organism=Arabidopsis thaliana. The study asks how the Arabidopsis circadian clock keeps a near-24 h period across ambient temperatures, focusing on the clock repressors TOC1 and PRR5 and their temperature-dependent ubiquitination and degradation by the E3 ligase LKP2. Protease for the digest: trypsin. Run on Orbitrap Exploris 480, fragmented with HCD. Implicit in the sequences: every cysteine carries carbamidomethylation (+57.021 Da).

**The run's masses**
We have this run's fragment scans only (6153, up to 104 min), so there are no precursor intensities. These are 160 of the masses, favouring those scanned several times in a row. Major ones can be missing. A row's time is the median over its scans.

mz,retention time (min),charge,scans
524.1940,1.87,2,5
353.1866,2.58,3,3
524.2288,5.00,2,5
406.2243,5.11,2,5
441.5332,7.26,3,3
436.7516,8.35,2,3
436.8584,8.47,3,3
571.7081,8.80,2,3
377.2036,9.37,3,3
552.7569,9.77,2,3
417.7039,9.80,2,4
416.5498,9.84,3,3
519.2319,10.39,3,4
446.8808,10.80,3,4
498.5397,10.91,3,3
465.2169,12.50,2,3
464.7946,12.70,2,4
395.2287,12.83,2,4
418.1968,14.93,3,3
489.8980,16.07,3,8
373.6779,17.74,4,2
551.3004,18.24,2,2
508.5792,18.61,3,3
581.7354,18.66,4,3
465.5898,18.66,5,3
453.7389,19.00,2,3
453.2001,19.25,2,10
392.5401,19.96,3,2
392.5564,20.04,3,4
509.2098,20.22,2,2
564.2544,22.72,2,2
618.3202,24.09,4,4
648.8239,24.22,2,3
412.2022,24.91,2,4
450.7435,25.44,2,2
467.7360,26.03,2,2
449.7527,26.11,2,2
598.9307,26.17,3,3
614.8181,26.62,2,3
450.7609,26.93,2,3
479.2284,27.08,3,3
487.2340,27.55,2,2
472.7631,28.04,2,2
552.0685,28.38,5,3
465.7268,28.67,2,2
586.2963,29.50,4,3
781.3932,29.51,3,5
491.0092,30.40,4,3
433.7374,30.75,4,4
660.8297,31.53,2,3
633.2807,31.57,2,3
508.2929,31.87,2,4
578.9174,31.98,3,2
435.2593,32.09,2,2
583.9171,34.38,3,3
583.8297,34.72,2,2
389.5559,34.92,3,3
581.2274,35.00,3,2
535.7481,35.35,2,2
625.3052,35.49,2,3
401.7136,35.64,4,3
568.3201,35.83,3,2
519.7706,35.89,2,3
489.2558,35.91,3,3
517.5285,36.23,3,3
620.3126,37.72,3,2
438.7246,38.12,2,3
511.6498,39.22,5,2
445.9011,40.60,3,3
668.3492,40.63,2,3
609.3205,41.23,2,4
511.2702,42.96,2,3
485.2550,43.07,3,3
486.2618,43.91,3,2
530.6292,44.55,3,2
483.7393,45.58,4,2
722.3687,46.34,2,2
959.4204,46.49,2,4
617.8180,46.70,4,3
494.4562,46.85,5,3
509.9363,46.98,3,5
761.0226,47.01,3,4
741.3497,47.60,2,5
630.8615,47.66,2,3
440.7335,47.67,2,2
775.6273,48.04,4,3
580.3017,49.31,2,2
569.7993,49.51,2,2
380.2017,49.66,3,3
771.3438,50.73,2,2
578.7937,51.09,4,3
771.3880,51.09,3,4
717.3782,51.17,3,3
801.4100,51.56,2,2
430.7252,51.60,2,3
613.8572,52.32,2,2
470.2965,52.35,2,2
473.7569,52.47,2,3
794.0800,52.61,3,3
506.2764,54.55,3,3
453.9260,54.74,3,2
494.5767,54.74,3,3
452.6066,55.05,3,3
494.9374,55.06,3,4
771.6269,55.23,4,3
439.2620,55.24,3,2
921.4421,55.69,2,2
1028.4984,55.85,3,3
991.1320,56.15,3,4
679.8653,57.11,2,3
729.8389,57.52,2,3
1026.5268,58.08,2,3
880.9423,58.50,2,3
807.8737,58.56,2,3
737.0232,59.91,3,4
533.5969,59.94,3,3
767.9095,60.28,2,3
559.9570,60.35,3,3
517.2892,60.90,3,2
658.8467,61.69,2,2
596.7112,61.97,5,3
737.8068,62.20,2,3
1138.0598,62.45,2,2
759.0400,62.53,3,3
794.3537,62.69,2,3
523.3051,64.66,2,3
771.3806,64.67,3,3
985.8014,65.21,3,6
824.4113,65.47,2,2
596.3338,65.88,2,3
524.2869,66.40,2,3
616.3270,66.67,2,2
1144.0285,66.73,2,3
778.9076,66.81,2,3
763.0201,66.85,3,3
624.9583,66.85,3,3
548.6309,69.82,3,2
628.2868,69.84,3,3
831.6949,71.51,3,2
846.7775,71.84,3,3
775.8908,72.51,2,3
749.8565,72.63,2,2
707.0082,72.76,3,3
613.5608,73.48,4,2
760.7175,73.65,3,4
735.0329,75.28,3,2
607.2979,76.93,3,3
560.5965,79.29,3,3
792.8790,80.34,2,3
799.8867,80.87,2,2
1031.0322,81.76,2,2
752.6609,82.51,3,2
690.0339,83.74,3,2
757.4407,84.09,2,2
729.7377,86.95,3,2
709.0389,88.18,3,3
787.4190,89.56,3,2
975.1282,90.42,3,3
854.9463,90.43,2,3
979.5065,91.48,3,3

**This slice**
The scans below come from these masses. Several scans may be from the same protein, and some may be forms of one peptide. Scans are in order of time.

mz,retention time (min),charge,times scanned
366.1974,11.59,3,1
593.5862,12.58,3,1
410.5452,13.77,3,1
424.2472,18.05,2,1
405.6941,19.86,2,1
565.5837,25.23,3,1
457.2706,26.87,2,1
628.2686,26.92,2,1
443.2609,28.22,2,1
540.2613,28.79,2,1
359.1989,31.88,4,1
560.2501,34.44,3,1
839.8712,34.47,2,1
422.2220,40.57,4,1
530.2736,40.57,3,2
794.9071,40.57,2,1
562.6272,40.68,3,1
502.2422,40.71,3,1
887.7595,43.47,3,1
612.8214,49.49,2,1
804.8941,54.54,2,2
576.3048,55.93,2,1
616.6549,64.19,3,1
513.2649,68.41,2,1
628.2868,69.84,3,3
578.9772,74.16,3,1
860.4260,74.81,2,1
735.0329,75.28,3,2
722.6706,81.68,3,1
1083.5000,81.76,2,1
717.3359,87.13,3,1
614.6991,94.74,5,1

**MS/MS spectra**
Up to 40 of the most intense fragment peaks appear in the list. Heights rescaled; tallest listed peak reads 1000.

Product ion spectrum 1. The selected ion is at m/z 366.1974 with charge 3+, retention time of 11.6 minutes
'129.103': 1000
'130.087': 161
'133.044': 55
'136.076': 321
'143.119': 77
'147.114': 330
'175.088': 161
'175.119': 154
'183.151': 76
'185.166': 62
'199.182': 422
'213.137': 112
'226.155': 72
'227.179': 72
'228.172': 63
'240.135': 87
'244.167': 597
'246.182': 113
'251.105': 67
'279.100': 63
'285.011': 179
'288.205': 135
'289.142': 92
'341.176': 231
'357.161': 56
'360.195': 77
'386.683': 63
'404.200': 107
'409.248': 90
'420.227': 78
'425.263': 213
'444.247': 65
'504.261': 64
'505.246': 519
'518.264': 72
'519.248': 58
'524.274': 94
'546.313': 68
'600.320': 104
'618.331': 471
Putative peptide: EKDDALHLR
Reliability: fairly high, 90%
Source protein: 23.5 kDa heat shock protein, mitochondrial (HSP23.5, Q9FGM9)
Explained peaks:
y1 175.12
y2 288.21
y3 425.26
y3++ 213.14
y7++ 420.23
b2-H2O 240.14
parent-H2O+++ 360.20

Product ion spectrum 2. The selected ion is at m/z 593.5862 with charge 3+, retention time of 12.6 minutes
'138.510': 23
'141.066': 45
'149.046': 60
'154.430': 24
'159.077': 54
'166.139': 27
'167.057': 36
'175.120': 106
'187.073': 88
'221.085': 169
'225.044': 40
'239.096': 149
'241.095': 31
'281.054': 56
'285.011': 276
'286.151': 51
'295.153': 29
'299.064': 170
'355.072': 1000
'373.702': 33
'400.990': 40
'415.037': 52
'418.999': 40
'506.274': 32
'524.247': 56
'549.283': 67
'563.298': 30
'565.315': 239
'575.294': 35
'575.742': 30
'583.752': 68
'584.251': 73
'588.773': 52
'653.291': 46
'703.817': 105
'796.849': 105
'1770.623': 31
Putative peptide: GEGETEEGEDVSGDGRR
Reliability: fairly high, 90%
Source protein: 23.5 kDa heat shock protein, mitochondrial (HSP23.5, Q9FGM9)
Explained peaks:
y1 175.12
y7++ 373.70
y10++ 524.25
y11++ 588.77
y12++ 653.29
y13++ 703.82
y15++ 796.85
b2 187.07
a2 159.08

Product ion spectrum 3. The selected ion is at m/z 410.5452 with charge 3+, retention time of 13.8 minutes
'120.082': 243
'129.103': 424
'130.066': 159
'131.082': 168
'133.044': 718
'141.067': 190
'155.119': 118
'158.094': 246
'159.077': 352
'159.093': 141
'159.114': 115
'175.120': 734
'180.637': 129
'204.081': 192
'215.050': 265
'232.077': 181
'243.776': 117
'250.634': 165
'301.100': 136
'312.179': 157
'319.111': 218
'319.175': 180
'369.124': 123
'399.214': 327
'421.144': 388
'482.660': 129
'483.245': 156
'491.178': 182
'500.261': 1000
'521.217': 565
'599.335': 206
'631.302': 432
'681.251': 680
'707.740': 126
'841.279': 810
Putative peptide: KAGWGVMTSHR
Reliability: high, 99%
Source protein: Bifunctional enolase 2/transcriptional activator (ENO2, P25696)
Explained peaks:
y1 175.12
y2 312.18
y3 399.21
y5 631.30
b5 500.26
b5++ 250.63
b6 599.34
y1-NH3 158.09
b3-H2O++ 120.08
b5-NH3 483.25
Imm-W 159.09

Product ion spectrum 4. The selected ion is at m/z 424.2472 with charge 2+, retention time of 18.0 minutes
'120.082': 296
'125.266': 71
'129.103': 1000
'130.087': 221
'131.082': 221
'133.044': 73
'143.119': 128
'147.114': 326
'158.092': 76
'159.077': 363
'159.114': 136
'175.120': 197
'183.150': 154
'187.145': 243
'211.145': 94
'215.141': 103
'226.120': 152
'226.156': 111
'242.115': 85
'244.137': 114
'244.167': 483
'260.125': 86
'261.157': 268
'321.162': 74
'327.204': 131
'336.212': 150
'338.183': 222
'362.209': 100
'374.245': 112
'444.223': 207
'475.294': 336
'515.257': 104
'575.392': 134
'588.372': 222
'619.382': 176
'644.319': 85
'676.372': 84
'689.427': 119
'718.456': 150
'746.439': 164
Putative peptide: TGTLTLNK
Reliability: high, 99%
Source protein: ATPase 2, plasma membrane-type (AHA2, P19456) (or a close relative)
Explained peaks:
y1 147.11
y2 261.16
y3 374.25
y4 475.29
y5 588.37
y6 689.43
y7 746.44
b2 159.08
b3 260.13
y1-H2O 129.10
y1-NH3 130.09
y6-H2O++ 336.21
b3-H2O 242.12
a2 131.08

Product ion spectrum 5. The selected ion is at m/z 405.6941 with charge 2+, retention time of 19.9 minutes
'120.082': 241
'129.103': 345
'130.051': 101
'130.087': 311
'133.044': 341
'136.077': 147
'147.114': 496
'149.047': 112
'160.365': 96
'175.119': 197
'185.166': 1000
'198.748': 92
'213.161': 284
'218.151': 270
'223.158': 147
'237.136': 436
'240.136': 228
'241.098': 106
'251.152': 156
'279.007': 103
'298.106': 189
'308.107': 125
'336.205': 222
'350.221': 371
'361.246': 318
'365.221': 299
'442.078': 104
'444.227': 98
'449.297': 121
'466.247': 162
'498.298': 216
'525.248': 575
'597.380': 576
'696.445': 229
Putative peptide: EGVCFAK
Reliability: high, 98%
Source protein: Small ribosomal subunit protein eS10z (RPS10A, Q9SW09) (or a close relative)
Explained peaks:
y1 147.11
y2 218.15
y3 365.22
y4 525.25
y1-H2O 129.10
y1-NH3 130.09
Imm-F 120.08
Imm-C(cam) 133.04

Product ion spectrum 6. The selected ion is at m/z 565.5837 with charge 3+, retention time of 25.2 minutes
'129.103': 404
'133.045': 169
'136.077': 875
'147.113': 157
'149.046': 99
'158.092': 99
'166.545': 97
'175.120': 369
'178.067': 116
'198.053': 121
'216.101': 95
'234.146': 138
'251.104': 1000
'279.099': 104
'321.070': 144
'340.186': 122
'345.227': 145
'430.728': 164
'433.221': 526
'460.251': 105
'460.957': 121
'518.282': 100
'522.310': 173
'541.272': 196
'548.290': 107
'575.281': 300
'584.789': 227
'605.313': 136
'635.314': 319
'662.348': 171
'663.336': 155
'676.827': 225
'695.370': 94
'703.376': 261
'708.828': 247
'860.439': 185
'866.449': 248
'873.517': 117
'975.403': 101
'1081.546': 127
Putative peptide: DYM(+15.99)TSSQYKDDVAR
Reliability: high, 99%
Source protein: hypothetical protein (AXX17_At1g03340, A0A178WEF3)
Explained peaks:
y1 175.12
y3 345.23
y4 460.25
y5 575.28
y6 703.38
y7 866.45
y9 1081.55
y9++ 541.27
y10++ 584.79
y11++ 635.31
y12++ 708.83
b2 279.10
y1-NH3 158.09
y12-CH4SO++ 676.83
a2 251.10
internal SQ 216.10
Imm-Y 136.08

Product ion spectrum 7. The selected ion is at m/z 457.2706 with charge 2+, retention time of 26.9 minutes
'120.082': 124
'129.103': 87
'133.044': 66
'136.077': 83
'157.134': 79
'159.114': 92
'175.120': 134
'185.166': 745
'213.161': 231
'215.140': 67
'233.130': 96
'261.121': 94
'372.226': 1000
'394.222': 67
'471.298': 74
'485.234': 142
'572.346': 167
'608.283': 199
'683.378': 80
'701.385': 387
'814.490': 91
Putative peptide: VLETVPGAK
Reliability: high, 99%
Source protein: Adagio protein 1 (ADO1, Q94BT6)
Explained peaks:
y4 372.23
y5 471.30
y6 572.35
y7 701.39
b2 213.16
y1-H2O 129.10
y7-H2O 683.38
a2 185.17

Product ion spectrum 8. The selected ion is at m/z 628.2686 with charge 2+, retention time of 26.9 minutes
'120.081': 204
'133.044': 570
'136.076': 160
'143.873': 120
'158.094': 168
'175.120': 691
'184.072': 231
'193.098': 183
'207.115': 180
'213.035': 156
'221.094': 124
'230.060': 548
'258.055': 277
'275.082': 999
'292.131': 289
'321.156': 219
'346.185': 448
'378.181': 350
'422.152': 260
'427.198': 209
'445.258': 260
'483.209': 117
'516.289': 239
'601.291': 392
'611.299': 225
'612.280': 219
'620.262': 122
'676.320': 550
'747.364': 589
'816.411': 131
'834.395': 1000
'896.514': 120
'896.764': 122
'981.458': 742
Putative peptide: CNFSACAVGNR
Reliability: high, 99%
Source protein: Adagio protein 1 (ADO1, Q94BT6) (or a close relative)
Explained peaks:
y1 175.12
y3 346.19
y4 445.26
y5 516.29
y6 676.32
y7 747.36
y8 834.40
y9 981.46
b2 275.08
b3 422.15
y1-NH3 158.09
b2-NH3 258.06
a1 133.04
Imm-F 120.08

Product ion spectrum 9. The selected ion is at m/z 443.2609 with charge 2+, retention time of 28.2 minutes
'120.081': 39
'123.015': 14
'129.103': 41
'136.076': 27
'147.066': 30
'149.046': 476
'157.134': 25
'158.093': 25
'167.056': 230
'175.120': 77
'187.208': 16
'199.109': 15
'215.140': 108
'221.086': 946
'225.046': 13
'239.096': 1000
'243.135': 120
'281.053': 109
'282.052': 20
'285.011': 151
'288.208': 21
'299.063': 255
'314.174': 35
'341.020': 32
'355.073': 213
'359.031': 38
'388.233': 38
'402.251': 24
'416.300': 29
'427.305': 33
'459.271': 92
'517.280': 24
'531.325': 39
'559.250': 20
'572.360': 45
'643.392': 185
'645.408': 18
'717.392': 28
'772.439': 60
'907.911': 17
Putative peptide: IEALAAAAR
Reliability: high, 99%
Source protein: Large ribosomal subunit protein uL18c (RPL18, Q9SX68)
Explained peaks:
y1 175.12
y4 388.23
y5 459.27
y6 572.36
y7 643.39
y8 772.44
b2 243.14
b3 314.17
y1-NH3 158.09
a2 215.14

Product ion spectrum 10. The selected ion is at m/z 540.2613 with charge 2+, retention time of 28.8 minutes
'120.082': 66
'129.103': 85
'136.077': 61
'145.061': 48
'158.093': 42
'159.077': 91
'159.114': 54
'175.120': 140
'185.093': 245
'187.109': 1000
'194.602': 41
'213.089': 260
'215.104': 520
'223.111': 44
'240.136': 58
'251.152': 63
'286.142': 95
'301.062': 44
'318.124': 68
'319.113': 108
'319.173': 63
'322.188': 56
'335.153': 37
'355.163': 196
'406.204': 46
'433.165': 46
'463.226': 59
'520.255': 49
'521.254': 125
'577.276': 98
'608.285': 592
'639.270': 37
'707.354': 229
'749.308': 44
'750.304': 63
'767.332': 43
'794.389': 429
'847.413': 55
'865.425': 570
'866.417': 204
Putative peptide: DVASVSSVCR
Reliability: high, 99%
Source protein: Adagio protein 1 (ADO1, Q94BT6)
Explained peaks:
y1 175.12
y2 335.15
y4 521.25
y5 608.29
y6 707.35
y7 794.39
y8 865.43
b2 215.10
b3 286.14
y1-NH3 158.09
y2-NH3 318.12
y8-H2O 847.41
b4-H2O 355.16
a2 187.11
internal AS 159.08

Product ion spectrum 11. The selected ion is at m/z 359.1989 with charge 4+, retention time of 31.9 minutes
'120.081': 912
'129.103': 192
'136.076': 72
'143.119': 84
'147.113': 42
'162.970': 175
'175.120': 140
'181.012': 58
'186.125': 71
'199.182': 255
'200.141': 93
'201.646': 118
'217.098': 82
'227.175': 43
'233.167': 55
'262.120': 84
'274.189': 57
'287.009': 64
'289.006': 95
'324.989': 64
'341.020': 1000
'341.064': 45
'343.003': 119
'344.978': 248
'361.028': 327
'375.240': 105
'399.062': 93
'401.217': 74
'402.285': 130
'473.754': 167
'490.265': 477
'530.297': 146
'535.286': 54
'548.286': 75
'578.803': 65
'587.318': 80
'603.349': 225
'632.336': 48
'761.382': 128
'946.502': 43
Putative peptide: LFNLGKEDDVRK
Reliability: high, 99%
Source protein: Small ribosomal subunit protein eS6y (RPS6B, P51430)
Explained peaks:
y1 147.11
y3 402.29
y3++ 201.65
y5 632.34
y6 761.38
y8 946.50
y8++ 473.75
y9++ 530.30
y10++ 587.32
y1-H2O 129.10
y10-NH3++ 578.80
a2 233.17
Imm-F 120.08

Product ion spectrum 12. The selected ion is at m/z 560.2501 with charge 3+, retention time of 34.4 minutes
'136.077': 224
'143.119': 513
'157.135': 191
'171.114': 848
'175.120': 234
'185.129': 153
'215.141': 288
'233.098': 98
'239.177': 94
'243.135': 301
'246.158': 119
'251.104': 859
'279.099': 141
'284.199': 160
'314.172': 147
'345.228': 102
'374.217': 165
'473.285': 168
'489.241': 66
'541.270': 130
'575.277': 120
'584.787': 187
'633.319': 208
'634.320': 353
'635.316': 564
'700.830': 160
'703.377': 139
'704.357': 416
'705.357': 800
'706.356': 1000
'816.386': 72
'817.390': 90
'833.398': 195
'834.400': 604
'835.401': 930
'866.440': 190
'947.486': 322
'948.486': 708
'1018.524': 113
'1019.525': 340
Against scan 6, the neutral mass is about 16.00 Da lighter. Recurring here: that scan's y1, y3, y5, y6, y7, y9++, y10++ and y11++. Shifted by that mass, divided by the ion's charge: that scan's y12++ to 700.83.
Putative peptide: DYMTSSQYKDDVAR
Reliability: high, 99%
Source protein: hypothetical protein (AXX17_At1g03340, A0A178WEF3)
Explained peaks:
y1 175.12
y2 246.16
y3 345.23
y5 575.28
y6 703.38
y7 866.44
y9++ 541.27
y10++ 584.79
y11++ 635.32
y12++ 700.83
b2 279.10
y8-NH3++ 489.24
a2 251.10
Imm-Y 136.08
Another precursor seems to contribute: VALEACVQAR (2+), giving b2 171.11, b3 284.20, y3 374.22, y4 473.29, y5 633.32, y6 704.36, y7 833.40

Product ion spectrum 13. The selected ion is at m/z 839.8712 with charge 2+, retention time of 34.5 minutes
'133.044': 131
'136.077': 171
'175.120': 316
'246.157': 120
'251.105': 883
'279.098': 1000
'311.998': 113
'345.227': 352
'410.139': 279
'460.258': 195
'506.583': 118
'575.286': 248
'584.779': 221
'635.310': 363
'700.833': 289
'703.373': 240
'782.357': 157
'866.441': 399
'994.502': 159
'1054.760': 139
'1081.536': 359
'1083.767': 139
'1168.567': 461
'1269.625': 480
The same neutral mass as scan 12, at another charge and at about the same time. Shared peaks include that scan's y2, y3, y5, y6, y7, y10++, y11++ and y12++.
Putative peptide: DYMTSSQYKDDVAR
Reliability: high, 99%
Source protein: hypothetical protein (AXX17_At1g03340, A0A178WEF3)
Explained peaks:
y1 175.12
y2 246.16
y3 345.23
y4 460.26
y5 575.29
y6 703.37
y7 866.44
y8 994.50
y9 1081.54
y10 1168.57
y10++ 584.78
y11 1269.63
y11++ 635.31
y12++ 700.83
y13++ 782.36
b2 279.10
b3 410.14
a2 251.11
Imm-Y 136.08

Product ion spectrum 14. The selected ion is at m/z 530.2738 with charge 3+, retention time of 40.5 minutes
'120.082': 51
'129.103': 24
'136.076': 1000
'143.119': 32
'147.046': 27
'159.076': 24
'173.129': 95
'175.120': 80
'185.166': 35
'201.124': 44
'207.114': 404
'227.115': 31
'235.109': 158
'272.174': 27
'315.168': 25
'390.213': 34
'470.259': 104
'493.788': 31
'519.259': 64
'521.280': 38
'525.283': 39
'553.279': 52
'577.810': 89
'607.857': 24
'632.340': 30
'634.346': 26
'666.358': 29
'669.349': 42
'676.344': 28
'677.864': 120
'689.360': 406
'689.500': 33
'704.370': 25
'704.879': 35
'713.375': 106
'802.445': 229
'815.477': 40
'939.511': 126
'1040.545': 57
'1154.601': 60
Putative peptide: YASLNTHLGIEQSR
Reliability: high, 99%
Source protein: Casein kinase 1-like protein 5 (CKL5, Q9ZUP4)
Explained peaks:
y1 175.12
y3 390.21
y4 519.26
y5 632.34
y6 689.36
y7 802.45
y8 939.51
y8++ 470.26
y9 1040.55
y10 1154.60
y10++ 577.81
y11++ 634.35
y12++ 677.86
y13++ 713.38
b2 235.11
y12-NH3++ 669.35
y13-H2O++ 704.37
y13-NH3++ 704.88
a2 207.11
internal AS 159.08
internal SL-CO 173.13
internal SL 201.12
internal SLN 315.17
Imm-Y 136.08

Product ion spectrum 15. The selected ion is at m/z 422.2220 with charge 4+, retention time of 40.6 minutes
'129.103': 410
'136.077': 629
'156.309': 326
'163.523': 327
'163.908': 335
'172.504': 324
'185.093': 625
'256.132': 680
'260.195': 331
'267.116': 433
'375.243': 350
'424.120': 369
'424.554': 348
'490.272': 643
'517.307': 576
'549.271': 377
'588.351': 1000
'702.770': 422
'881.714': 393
Putative peptide: KFDVVPQECVSHIK
Reliability: low, 60%
Other candidates: other, low, 40%
Source protein: hypothetical protein (AXX17_At1g03340, A0A178WEF3), if the peptide is right
Explained peaks:
y2 260.20
y9++ 549.27
b4 490.27
y1-H2O 129.10

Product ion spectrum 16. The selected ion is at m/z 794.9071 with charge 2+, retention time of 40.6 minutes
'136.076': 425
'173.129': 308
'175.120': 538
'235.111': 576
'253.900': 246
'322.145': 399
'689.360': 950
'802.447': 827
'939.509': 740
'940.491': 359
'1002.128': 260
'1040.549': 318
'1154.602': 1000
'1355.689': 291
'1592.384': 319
The same neutral mass as scan 14, in a different charge state and at about the same time. Shared peaks include that scan's b2, y1, y6, y7, y8, y9 and y10.
Putative peptide: YASLNTHLGIEQSR
Reliability: high, 99%
Source protein: Casein kinase 1-like protein 5 (CKL5, Q9ZUP4)
Explained peaks:
y1 175.12
y6 689.36
y7 802.45
y8 939.51
y9 1040.55
y10 1154.60
b2 235.11
b3 322.15
Imm-Y 136.08

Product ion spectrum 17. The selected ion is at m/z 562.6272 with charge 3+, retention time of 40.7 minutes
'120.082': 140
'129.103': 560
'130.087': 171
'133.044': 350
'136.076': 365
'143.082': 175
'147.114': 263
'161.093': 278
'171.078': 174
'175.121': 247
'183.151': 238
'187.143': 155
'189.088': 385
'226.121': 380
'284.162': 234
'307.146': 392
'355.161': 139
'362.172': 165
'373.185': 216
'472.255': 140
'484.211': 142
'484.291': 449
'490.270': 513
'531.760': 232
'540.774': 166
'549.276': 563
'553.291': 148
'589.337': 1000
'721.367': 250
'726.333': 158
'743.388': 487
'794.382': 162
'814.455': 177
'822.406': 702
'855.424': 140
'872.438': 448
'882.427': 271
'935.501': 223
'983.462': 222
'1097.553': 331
Putative peptide: KFDVVPQECVSHIK
Reliability: fairly high, 90%
Source protein: hypothetical protein (AXX17_At1g03340, A0A178WEF3)
Explained peaks:
y1 147.11
y4 484.29
y6 743.39
y7 872.44
y9 1097.55
y9++ 549.28
b4 490.27
b5 589.34
b7 814.46
b8++ 472.26
y1-H2O 129.10
y1-NH3 130.09
y7-NH3 855.42
y8-NH3 983.46
y9-NH3++ 540.77
b3-H2O 373.19
internal PQ 226.12
internal PQE 355.16
internal FDV 362.17
Imm-F 120.08
Imm-C(cam) 133.04

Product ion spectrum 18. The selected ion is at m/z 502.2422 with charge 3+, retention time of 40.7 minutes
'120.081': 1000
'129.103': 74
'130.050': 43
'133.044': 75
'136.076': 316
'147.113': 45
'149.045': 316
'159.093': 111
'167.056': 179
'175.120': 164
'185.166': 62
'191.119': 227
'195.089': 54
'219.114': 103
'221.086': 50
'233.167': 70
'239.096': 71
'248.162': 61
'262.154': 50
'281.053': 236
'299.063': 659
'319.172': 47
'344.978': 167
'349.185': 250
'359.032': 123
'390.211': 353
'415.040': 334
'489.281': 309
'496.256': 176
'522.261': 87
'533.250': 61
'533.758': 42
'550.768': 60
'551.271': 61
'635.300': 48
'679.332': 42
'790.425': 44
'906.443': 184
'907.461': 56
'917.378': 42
Putative peptide: FAWGHGTCVVGGTR
Reliability: high, 99%
Source protein: Adagio protein 1 (ADO1, Q94BT6)
Explained peaks:
y1 175.12
y4 390.21
y5 489.28
y9 906.44
y10++ 522.26
y11++ 550.77
y13++ 679.33
b2 219.11
b8 917.38
y12-NH3++ 635.30
a2 191.12
internal GH 195.09
Imm-F 120.08
Imm-C(cam) 133.04
Imm-W 159.09
y11++ iso1 551.27

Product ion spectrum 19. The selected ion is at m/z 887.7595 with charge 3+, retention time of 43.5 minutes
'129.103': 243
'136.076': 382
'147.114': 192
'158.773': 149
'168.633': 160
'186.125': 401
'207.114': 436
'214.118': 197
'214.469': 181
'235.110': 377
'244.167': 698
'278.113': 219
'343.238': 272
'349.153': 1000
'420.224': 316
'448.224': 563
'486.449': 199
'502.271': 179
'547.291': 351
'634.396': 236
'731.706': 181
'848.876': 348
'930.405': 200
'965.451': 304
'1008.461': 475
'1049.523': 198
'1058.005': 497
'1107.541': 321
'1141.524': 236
Putative peptide: AYNVVVSAEGSNSGSGSSSSEAYKVPK
Reliability: fairly high, 90%
Source protein: Protein PLASTID TRANSCRIPTIONALLY ACTIVE 16, chloroplastic (PTAC16, Q9STF2)
Explained peaks:
y1 147.11
y2 244.17
y3 343.24
y5 634.40
y21++ 1008.46
y22++ 1058.01
y23++ 1107.54
b2 235.11
b3 349.15
b4 448.22
b5 547.29
y1-H2O 129.10
a2 207.11
a4 420.22
internal NV-CO 186.13
internal NV 214.12
internal YN 278.11
Imm-Y 136.08

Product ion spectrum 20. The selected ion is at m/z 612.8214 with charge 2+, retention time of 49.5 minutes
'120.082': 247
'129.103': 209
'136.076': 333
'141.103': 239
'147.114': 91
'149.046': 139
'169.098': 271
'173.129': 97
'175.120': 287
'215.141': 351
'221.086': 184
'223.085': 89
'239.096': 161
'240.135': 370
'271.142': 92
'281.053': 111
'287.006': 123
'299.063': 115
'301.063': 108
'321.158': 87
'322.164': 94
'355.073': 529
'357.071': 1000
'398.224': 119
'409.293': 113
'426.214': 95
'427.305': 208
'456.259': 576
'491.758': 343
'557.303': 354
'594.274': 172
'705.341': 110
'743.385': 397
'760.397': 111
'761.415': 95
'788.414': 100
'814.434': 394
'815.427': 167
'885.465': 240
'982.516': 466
Putative peptide: EIPAAWTPPSR
Reliability: high, 99%
Source protein: Adagio protein 1 (ADO1, Q94BT6)
Explained peaks:
y1 175.12
y4 456.26
y5 557.30
y6 743.39
y7 814.43
y8 885.47
y9 982.52
y9++ 491.76
a2 215.14
internal PAA 240.14
internal PAAW 426.21

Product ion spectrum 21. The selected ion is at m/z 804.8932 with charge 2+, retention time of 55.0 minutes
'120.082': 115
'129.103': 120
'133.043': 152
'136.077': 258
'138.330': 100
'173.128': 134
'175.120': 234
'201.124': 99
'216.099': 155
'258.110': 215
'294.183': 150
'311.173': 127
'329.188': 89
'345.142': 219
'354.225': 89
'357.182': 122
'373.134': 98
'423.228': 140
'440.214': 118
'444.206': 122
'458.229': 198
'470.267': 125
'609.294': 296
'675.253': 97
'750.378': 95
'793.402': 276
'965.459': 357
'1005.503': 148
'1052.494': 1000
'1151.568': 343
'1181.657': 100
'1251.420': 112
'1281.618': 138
Putative peptide: ISQEVSGDALGEEFK
Reliability: low, 50%
Other candidates: LSQEVSGDALGEEFK, low, 50%
These differ only by I and L, which have the same mass.
Source protein: Small ribosomal subunit protein eS6y (RPS6B, P51430) (or a close relative)
Explained peaks (first sequence):
y2 294.18
y3 423.23
y5 609.29
y7 793.40
y9 965.46
y10 1052.49
y11 1151.57
b2 201.12
b3 329.19
b4 458.23
y1-H2O 129.10
b3-H2O 311.17
b4-H2O 440.21
a2 173.13
internal SQ 216.10
internal QE 258.11
internal SQE 345.14
internal QEV 357.18
Imm-F 120.08

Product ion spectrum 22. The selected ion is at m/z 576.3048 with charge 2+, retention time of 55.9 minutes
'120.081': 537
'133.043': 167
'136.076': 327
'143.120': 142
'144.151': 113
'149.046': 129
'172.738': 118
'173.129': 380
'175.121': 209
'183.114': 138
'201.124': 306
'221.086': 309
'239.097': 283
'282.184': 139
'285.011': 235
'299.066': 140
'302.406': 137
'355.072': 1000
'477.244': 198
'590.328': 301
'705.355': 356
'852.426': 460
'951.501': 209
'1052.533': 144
Putative peptide: VTVFDITSNR
Reliability: high, 99%
Source protein: Leucine-rich repeat extensin-like protein 1 (LRX1, O65375)
Explained peaks:
y1 175.12
y4 477.24
y5 590.33
y6 705.36
y7 852.43
y8 951.50
y9 1052.53
b2 201.12
b2-H2O 183.11
b3-H2O 282.18
a2 173.13
Imm-F 120.08

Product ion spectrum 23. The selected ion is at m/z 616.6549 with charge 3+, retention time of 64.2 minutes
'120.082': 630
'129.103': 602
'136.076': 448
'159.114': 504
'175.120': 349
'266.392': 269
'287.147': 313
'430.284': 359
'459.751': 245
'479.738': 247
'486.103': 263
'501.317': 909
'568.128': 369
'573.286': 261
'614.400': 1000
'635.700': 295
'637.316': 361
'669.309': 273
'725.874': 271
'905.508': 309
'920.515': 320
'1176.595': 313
Putative peptide: KCGQVVSCSDILALAAR
Reliability: fairly high, 90%
Source protein: Peroxidase 12 (PER12, Q96520)
Explained peaks:
y1 175.12
y4 430.28
y5 501.32
y6 614.40
b5 573.29
b5++ 287.15

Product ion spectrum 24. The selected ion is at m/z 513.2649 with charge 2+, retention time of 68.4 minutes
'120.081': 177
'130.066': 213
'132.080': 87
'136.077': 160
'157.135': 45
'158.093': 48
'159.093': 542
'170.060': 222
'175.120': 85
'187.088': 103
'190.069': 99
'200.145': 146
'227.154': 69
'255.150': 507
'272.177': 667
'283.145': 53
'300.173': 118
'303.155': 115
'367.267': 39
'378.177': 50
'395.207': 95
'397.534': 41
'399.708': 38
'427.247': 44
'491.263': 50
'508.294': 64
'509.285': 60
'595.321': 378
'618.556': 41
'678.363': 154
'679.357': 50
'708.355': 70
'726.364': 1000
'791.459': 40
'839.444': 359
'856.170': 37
Putative peptide: WLMSLGYR
Reliability: high, 99%
Source protein: hypothetical protein (AXX17_At1g03340, A0A178WEF3)
Explained peaks:
y1 175.12
y3 395.21
y4 508.29
y5 595.32
y6 726.36
y7 839.44
b2 300.17
y1-NH3 158.09
y3-NH3 378.18
y4-NH3 491.26
y6-H2O 708.36
a2 272.18
Imm-Y 136.08
Imm-W 159.09

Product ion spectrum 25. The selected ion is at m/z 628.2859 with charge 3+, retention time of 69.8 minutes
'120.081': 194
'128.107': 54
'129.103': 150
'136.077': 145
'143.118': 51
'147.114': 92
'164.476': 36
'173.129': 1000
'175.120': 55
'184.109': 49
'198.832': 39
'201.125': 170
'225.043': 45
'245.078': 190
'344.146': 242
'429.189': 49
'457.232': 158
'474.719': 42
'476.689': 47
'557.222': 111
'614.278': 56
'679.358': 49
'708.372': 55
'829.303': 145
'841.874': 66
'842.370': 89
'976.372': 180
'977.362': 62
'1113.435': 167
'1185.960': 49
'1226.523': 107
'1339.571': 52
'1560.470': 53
Putative peptide: TVDEVILHFGSMCCSK
Reliability: fairly high, 90%
Source protein: hypothetical protein (AXX17_At1g03340, A0A178WEF3)
Explained peaks:
y1 147.11
y7 829.30
y8 976.37
y9 1113.44
y9++ 557.22
y10 1226.52
y14++ 841.87
b2 201.13
y1-H2O 129.10
a2 173.13
internal DE 245.08
internal VDE 344.15
internal HFGS 429.19
internal DEVI 457.23
Imm-F 120.08
y14++ iso1 842.37

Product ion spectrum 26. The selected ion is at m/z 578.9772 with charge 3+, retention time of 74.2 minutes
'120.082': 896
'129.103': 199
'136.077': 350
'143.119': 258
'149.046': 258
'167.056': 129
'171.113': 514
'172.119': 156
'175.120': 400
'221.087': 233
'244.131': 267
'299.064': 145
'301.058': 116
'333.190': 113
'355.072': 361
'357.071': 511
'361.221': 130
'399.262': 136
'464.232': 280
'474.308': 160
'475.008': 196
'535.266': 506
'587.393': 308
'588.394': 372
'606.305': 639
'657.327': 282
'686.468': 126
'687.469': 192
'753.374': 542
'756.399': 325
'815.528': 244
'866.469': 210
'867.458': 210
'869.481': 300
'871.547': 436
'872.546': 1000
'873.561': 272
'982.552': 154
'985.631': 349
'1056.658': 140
Putative peptide: GVEKDQVLLFAAMASR
Reliability: high, 99%
Source protein: ATPase 2, plasma membrane-type (AHA2, P19456) (or a close relative)
Explained peaks:
y1 175.12
y3 333.19
y4 464.23
y5 535.27
y6 606.31
y7 753.37
y8 866.47
b6 657.33
b7 756.40
b8 869.48
b9 982.55
a2 129.10
Imm-F 120.08

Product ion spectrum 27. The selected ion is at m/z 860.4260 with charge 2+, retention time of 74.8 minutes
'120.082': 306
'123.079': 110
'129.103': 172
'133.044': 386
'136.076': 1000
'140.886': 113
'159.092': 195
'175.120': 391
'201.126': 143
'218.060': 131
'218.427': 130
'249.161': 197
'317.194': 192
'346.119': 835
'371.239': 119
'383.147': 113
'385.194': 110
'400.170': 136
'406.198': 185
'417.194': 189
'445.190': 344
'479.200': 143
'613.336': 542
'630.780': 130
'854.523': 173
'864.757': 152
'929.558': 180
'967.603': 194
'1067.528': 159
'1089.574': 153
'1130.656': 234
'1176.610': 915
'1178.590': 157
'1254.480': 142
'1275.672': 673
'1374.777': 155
Putative peptide: CGQVVSCSDILALAAR
Reliability: high, 99%
Source protein: Peroxidase 12 (PER12, Q96520)
Explained peaks:
y1 175.12
y3 317.19
y9 929.56
y10 1089.57
y11 1176.61
y12 1275.67
b2 218.06
b3 346.12
b4 445.19
a1 133.04
a4 417.19

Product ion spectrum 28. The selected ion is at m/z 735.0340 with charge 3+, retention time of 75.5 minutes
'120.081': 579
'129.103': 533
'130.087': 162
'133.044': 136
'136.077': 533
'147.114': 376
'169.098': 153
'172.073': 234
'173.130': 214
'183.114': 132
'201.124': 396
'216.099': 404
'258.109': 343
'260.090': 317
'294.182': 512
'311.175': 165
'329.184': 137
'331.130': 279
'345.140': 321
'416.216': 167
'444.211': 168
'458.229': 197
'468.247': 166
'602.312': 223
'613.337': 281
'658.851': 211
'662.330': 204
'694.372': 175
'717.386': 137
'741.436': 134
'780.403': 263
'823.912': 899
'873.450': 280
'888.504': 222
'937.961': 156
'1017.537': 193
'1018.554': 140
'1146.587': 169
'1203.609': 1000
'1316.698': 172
Putative peptide: ISQEVSGDALGEEFKGYVFK
Reliability: low, 50%
Other candidates: LSQEVSGDALGEEFKGYVFK, low, 50%
These differ only by I and L, which have the same mass.
Source protein: Small ribosomal subunit protein eS6y (RPS6B, P51430) (or a close relative)
Explained peaks (first sequence):
y1 147.11
y2 294.18
y5 613.34
y6 741.44
y7 888.50
y8 1017.54
y9 1146.59
y10 1203.61
y10++ 602.31
y11 1316.70
y11++ 658.85
y12++ 694.37
y14++ 780.40
y15++ 823.91
y16++ 873.45
y17++ 937.96
b2 201.12
b3 329.18
b4 458.23
y1-H2O 129.10
y1-NH3 130.09
b2-H2O 183.11
b3-H2O 311.18
a2 173.13
internal SQ 216.10
internal QE 258.11
internal SGD 260.09
internal SGDA 331.13
internal SQE 345.14
internal SQEV 444.21
Imm-F 120.08
Imm-Y 136.08

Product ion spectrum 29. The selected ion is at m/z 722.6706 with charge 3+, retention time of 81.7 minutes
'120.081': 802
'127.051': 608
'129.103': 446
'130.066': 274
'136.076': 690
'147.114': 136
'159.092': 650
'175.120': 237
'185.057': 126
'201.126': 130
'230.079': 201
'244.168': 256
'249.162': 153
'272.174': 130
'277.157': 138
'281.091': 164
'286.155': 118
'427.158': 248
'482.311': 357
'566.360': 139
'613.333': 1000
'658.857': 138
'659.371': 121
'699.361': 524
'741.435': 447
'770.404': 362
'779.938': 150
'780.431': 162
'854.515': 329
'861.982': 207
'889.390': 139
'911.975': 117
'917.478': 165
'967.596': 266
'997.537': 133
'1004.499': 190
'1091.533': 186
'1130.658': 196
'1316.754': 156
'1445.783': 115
Putative peptide: VWGVM(+15.99)GDQWSSFAGCPLPR
Reliability: high, 99%
Source protein: hypothetical protein (AXX17_At1g03340, A0A178WEF3)
Explained peaks:
y1 175.12
y2 272.17
y4 482.31
y6 699.36
y7 770.40
y8 917.48
y9 1004.50
y10 1091.53
b2 286.16
b8 889.39
Imm-F 120.08
Imm-W 159.09

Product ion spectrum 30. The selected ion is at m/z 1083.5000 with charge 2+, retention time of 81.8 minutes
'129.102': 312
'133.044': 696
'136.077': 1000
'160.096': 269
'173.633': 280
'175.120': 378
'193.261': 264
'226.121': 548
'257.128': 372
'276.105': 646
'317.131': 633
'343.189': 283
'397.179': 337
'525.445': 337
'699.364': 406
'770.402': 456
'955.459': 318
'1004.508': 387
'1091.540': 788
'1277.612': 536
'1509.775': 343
Same neutral mass as scan 29, in a different charge state and at about the same time. The peaks in common include that scan's y1, y6, y7, y9 and y10.
Putative peptide: VWGVM(+15.99)GDQWSSFAGCPLPR
Reliability: fairly high, 90%
Source protein: hypothetical protein (AXX17_At1g03340, A0A178WEF3)
Explained peaks:
y1 175.12
y6 699.36
y7 770.40
y9 1004.51
y10 1091.54
y11 1277.61
Imm-C(cam) 133.04

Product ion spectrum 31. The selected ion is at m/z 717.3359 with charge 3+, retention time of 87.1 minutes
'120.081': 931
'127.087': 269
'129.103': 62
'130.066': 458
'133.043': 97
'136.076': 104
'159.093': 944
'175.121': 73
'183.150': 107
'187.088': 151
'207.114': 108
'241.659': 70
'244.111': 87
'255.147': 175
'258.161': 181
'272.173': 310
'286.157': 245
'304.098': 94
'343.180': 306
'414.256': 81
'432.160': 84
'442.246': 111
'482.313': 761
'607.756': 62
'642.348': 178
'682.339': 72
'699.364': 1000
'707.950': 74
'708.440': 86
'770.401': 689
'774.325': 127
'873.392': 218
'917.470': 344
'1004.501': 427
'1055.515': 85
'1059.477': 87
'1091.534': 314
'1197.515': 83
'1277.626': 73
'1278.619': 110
Relative to scan 30, this peptide measures about 16.00 Da lighter. The peaks in common include scan 30's y1, y6, y7, y9, y10 and y11.
Putative peptide: VWGVMGDQWSSFAGCPLPR
Reliability: high, 99%
Source protein: hypothetical protein (AXX17_At1g03340, A0A178WEF3)
Explained peaks:
y1 175.12
y2 272.17
y4 482.31
y4++ 241.66
y5 642.35
y6 699.36
y7 770.40
y8 917.47
y9 1004.50
y10 1091.53
y11 1277.63
b2 286.16
b3 343.18
b4 442.25
b8 873.39
b9 1059.48
y2-NH3 255.15
y6-NH3 682.34
a2 258.16
internal WG 244.11
internal MGD 304.10
internal MGDQ 432.16
Imm-F 120.08
Imm-C(cam) 133.04
Imm-W 159.09
y11 iso1 1278.62

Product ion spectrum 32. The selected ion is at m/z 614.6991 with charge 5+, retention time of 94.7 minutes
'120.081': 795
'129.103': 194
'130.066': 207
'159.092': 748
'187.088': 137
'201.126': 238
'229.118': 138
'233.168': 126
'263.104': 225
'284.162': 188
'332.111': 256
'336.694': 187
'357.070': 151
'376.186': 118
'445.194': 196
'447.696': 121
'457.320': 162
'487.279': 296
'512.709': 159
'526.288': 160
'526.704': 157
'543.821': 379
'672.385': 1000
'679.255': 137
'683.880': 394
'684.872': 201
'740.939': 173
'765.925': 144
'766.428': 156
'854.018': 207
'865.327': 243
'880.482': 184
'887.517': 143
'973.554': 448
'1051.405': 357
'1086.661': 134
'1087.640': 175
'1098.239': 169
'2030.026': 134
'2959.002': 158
Putative peptide: SKCDGMDAWIFDIDDTLLSTIPYHKK
Reliability: fairly high, 90%
Source protein: hypothetical protein (AXX17_At1g03340, A0A178WEF3)
Explained peaks:
y5 672.39
y5++ 336.69
y8 973.55
y8++ 487.28
y9++ 543.82
y13++ 765.93
b6 679.26
b8 865.33
b9 1051.41
y1-H2O 129.10
internal LS 201.13
internal DI 229.12
internal FD 263.10
internal DDT 332.11
internal IFD 376.19
internal IDDT 445.19
Imm-F 120.08
Imm-W 159.09
y13++ iso1 766.43

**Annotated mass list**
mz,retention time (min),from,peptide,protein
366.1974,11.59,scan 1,EKDDALHLR,HSP23.5
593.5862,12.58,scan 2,GEGETEEGEDVSGDGRR,HSP23.5
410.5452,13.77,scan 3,KAGWGVMTSHR,ENO2
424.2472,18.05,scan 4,TGTLTLNK,AHA2 (or a close relative)
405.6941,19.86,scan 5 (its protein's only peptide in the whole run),EGVCFAK,RPS10A (or a close relative) (rests on one peptide)
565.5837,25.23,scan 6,DYM(+15.99)TSSQYKDDVAR,hypothetical protein (A0A178WEF3)
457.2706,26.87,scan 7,VLETVPGAK,ADO1
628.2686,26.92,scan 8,CNFSACAVGNR,ADO1 (or a close relative)
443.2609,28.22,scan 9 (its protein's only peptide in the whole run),IEALAAAAR,RPL18 (rests on one peptide)
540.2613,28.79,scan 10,DVASVSSVCR,ADO1
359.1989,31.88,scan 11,LFNLGKEDDVRK,RPS6B
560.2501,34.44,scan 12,DYMTSSQYKDDVAR,hypothetical protein (A0A178WEF3)
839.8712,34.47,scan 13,DYMTSSQYKDDVAR,hypothetical protein (A0A178WEF3)
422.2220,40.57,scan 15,KFDVVPQECVSHIK (uncertain),"hypothetical protein (A0A178WEF3), if the peptide is right"
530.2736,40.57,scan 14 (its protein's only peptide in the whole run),YASLNTHLGIEQSR,CKL5 (rests on one peptide)
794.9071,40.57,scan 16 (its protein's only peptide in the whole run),YASLNTHLGIEQSR,CKL5 (rests on one peptide)
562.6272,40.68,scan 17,KFDVVPQECVSHIK,hypothetical protein (A0A178WEF3)
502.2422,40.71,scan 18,FAWGHGTCVVGGTR,ADO1
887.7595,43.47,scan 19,AYNVVVSAEGSNSGSGSSSSEAYKVPK,PTAC16
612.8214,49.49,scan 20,EIPAAWTPPSR,ADO1
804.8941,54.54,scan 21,ISQEVSGDALGEEFK (I or L uncertain),RPS6B (or a close relative)
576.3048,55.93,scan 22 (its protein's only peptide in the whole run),VTVFDITSNR,LRX1 (rests on one peptide)
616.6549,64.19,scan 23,KCGQVVSCSDILALAAR,PER12
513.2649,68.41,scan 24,WLMSLGYR,hypothetical protein (A0A178WEF3)
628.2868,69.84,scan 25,TVDEVILHFGSMCCSK,hypothetical protein (A0A178WEF3)
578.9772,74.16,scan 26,GVEKDQVLLFAAMASR,AHA2 (or a close relative)
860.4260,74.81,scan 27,CGQVVSCSDILALAAR,PER12
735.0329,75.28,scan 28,ISQEVSGDALGEEFKGYVFK (I or L uncertain),RPS6B (or a close relative)
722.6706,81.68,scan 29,VWGVM(+15.99)GDQWSSFAGCPLPR,hypothetical protein (A0A178WEF3)
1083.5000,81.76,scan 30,VWGVM(+15.99)GDQWSSFAGCPLPR,hypothetical protein (A0A178WEF3)
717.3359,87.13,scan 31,VWGVMGDQWSSFAGCPLPR,hypothetical protein (A0A178WEF3)
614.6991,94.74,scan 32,SKCDGMDAWIFDIDDTLLSTIPYHKK,hypothetical protein (A0A178WEF3)

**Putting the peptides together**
- Scans 1 and 2: 2 peptides of 23.5 kDa heat shock protein, mitochondrial (HSP23.5, Q9FGM9). These scans cover residues 115-123 and 147-163 of its 210 residues.
- Scans 4 and 26: 2 peptides of ATPase 2, plasma membrane-type (AHA2, P19456). These scans cover residues 331-338 and 352-367 of its 948 residues. Each could also come from a close relative.
- Scans 6, 12, 13, 17, 24, 25, 29, 30, 31 and 32: 6 peptides of hypothetical protein (AXX17_At1g03340, A0A178WEF3). These scans cover residues 69-138 and 232-258 of its 271 residues. Scan 15 may belong here too.
- Scans 7, 8, 10, 18 and 20: 5 peptides of Adagio protein 1 (ADO1, Q94BT6). These scans cover residues 217-226, 253-261, 294-304, 440-450 and 569-582 of its 609 residues. 1 of the peptides could also come from a close relative.
- Scans 11, 21 and 28: 3 peptides of Small ribosomal subunit protein eS6y (RPS6B, P51430). These scans cover residues 32-51 and 146-157 of its 249 residues. 2 of the peptides could also come from a close relative.
- Scans 23 and 27: 2 peptides of Peroxidase 12 (PER12, Q96520). These scans cover residues 133-149 of its 358 residues.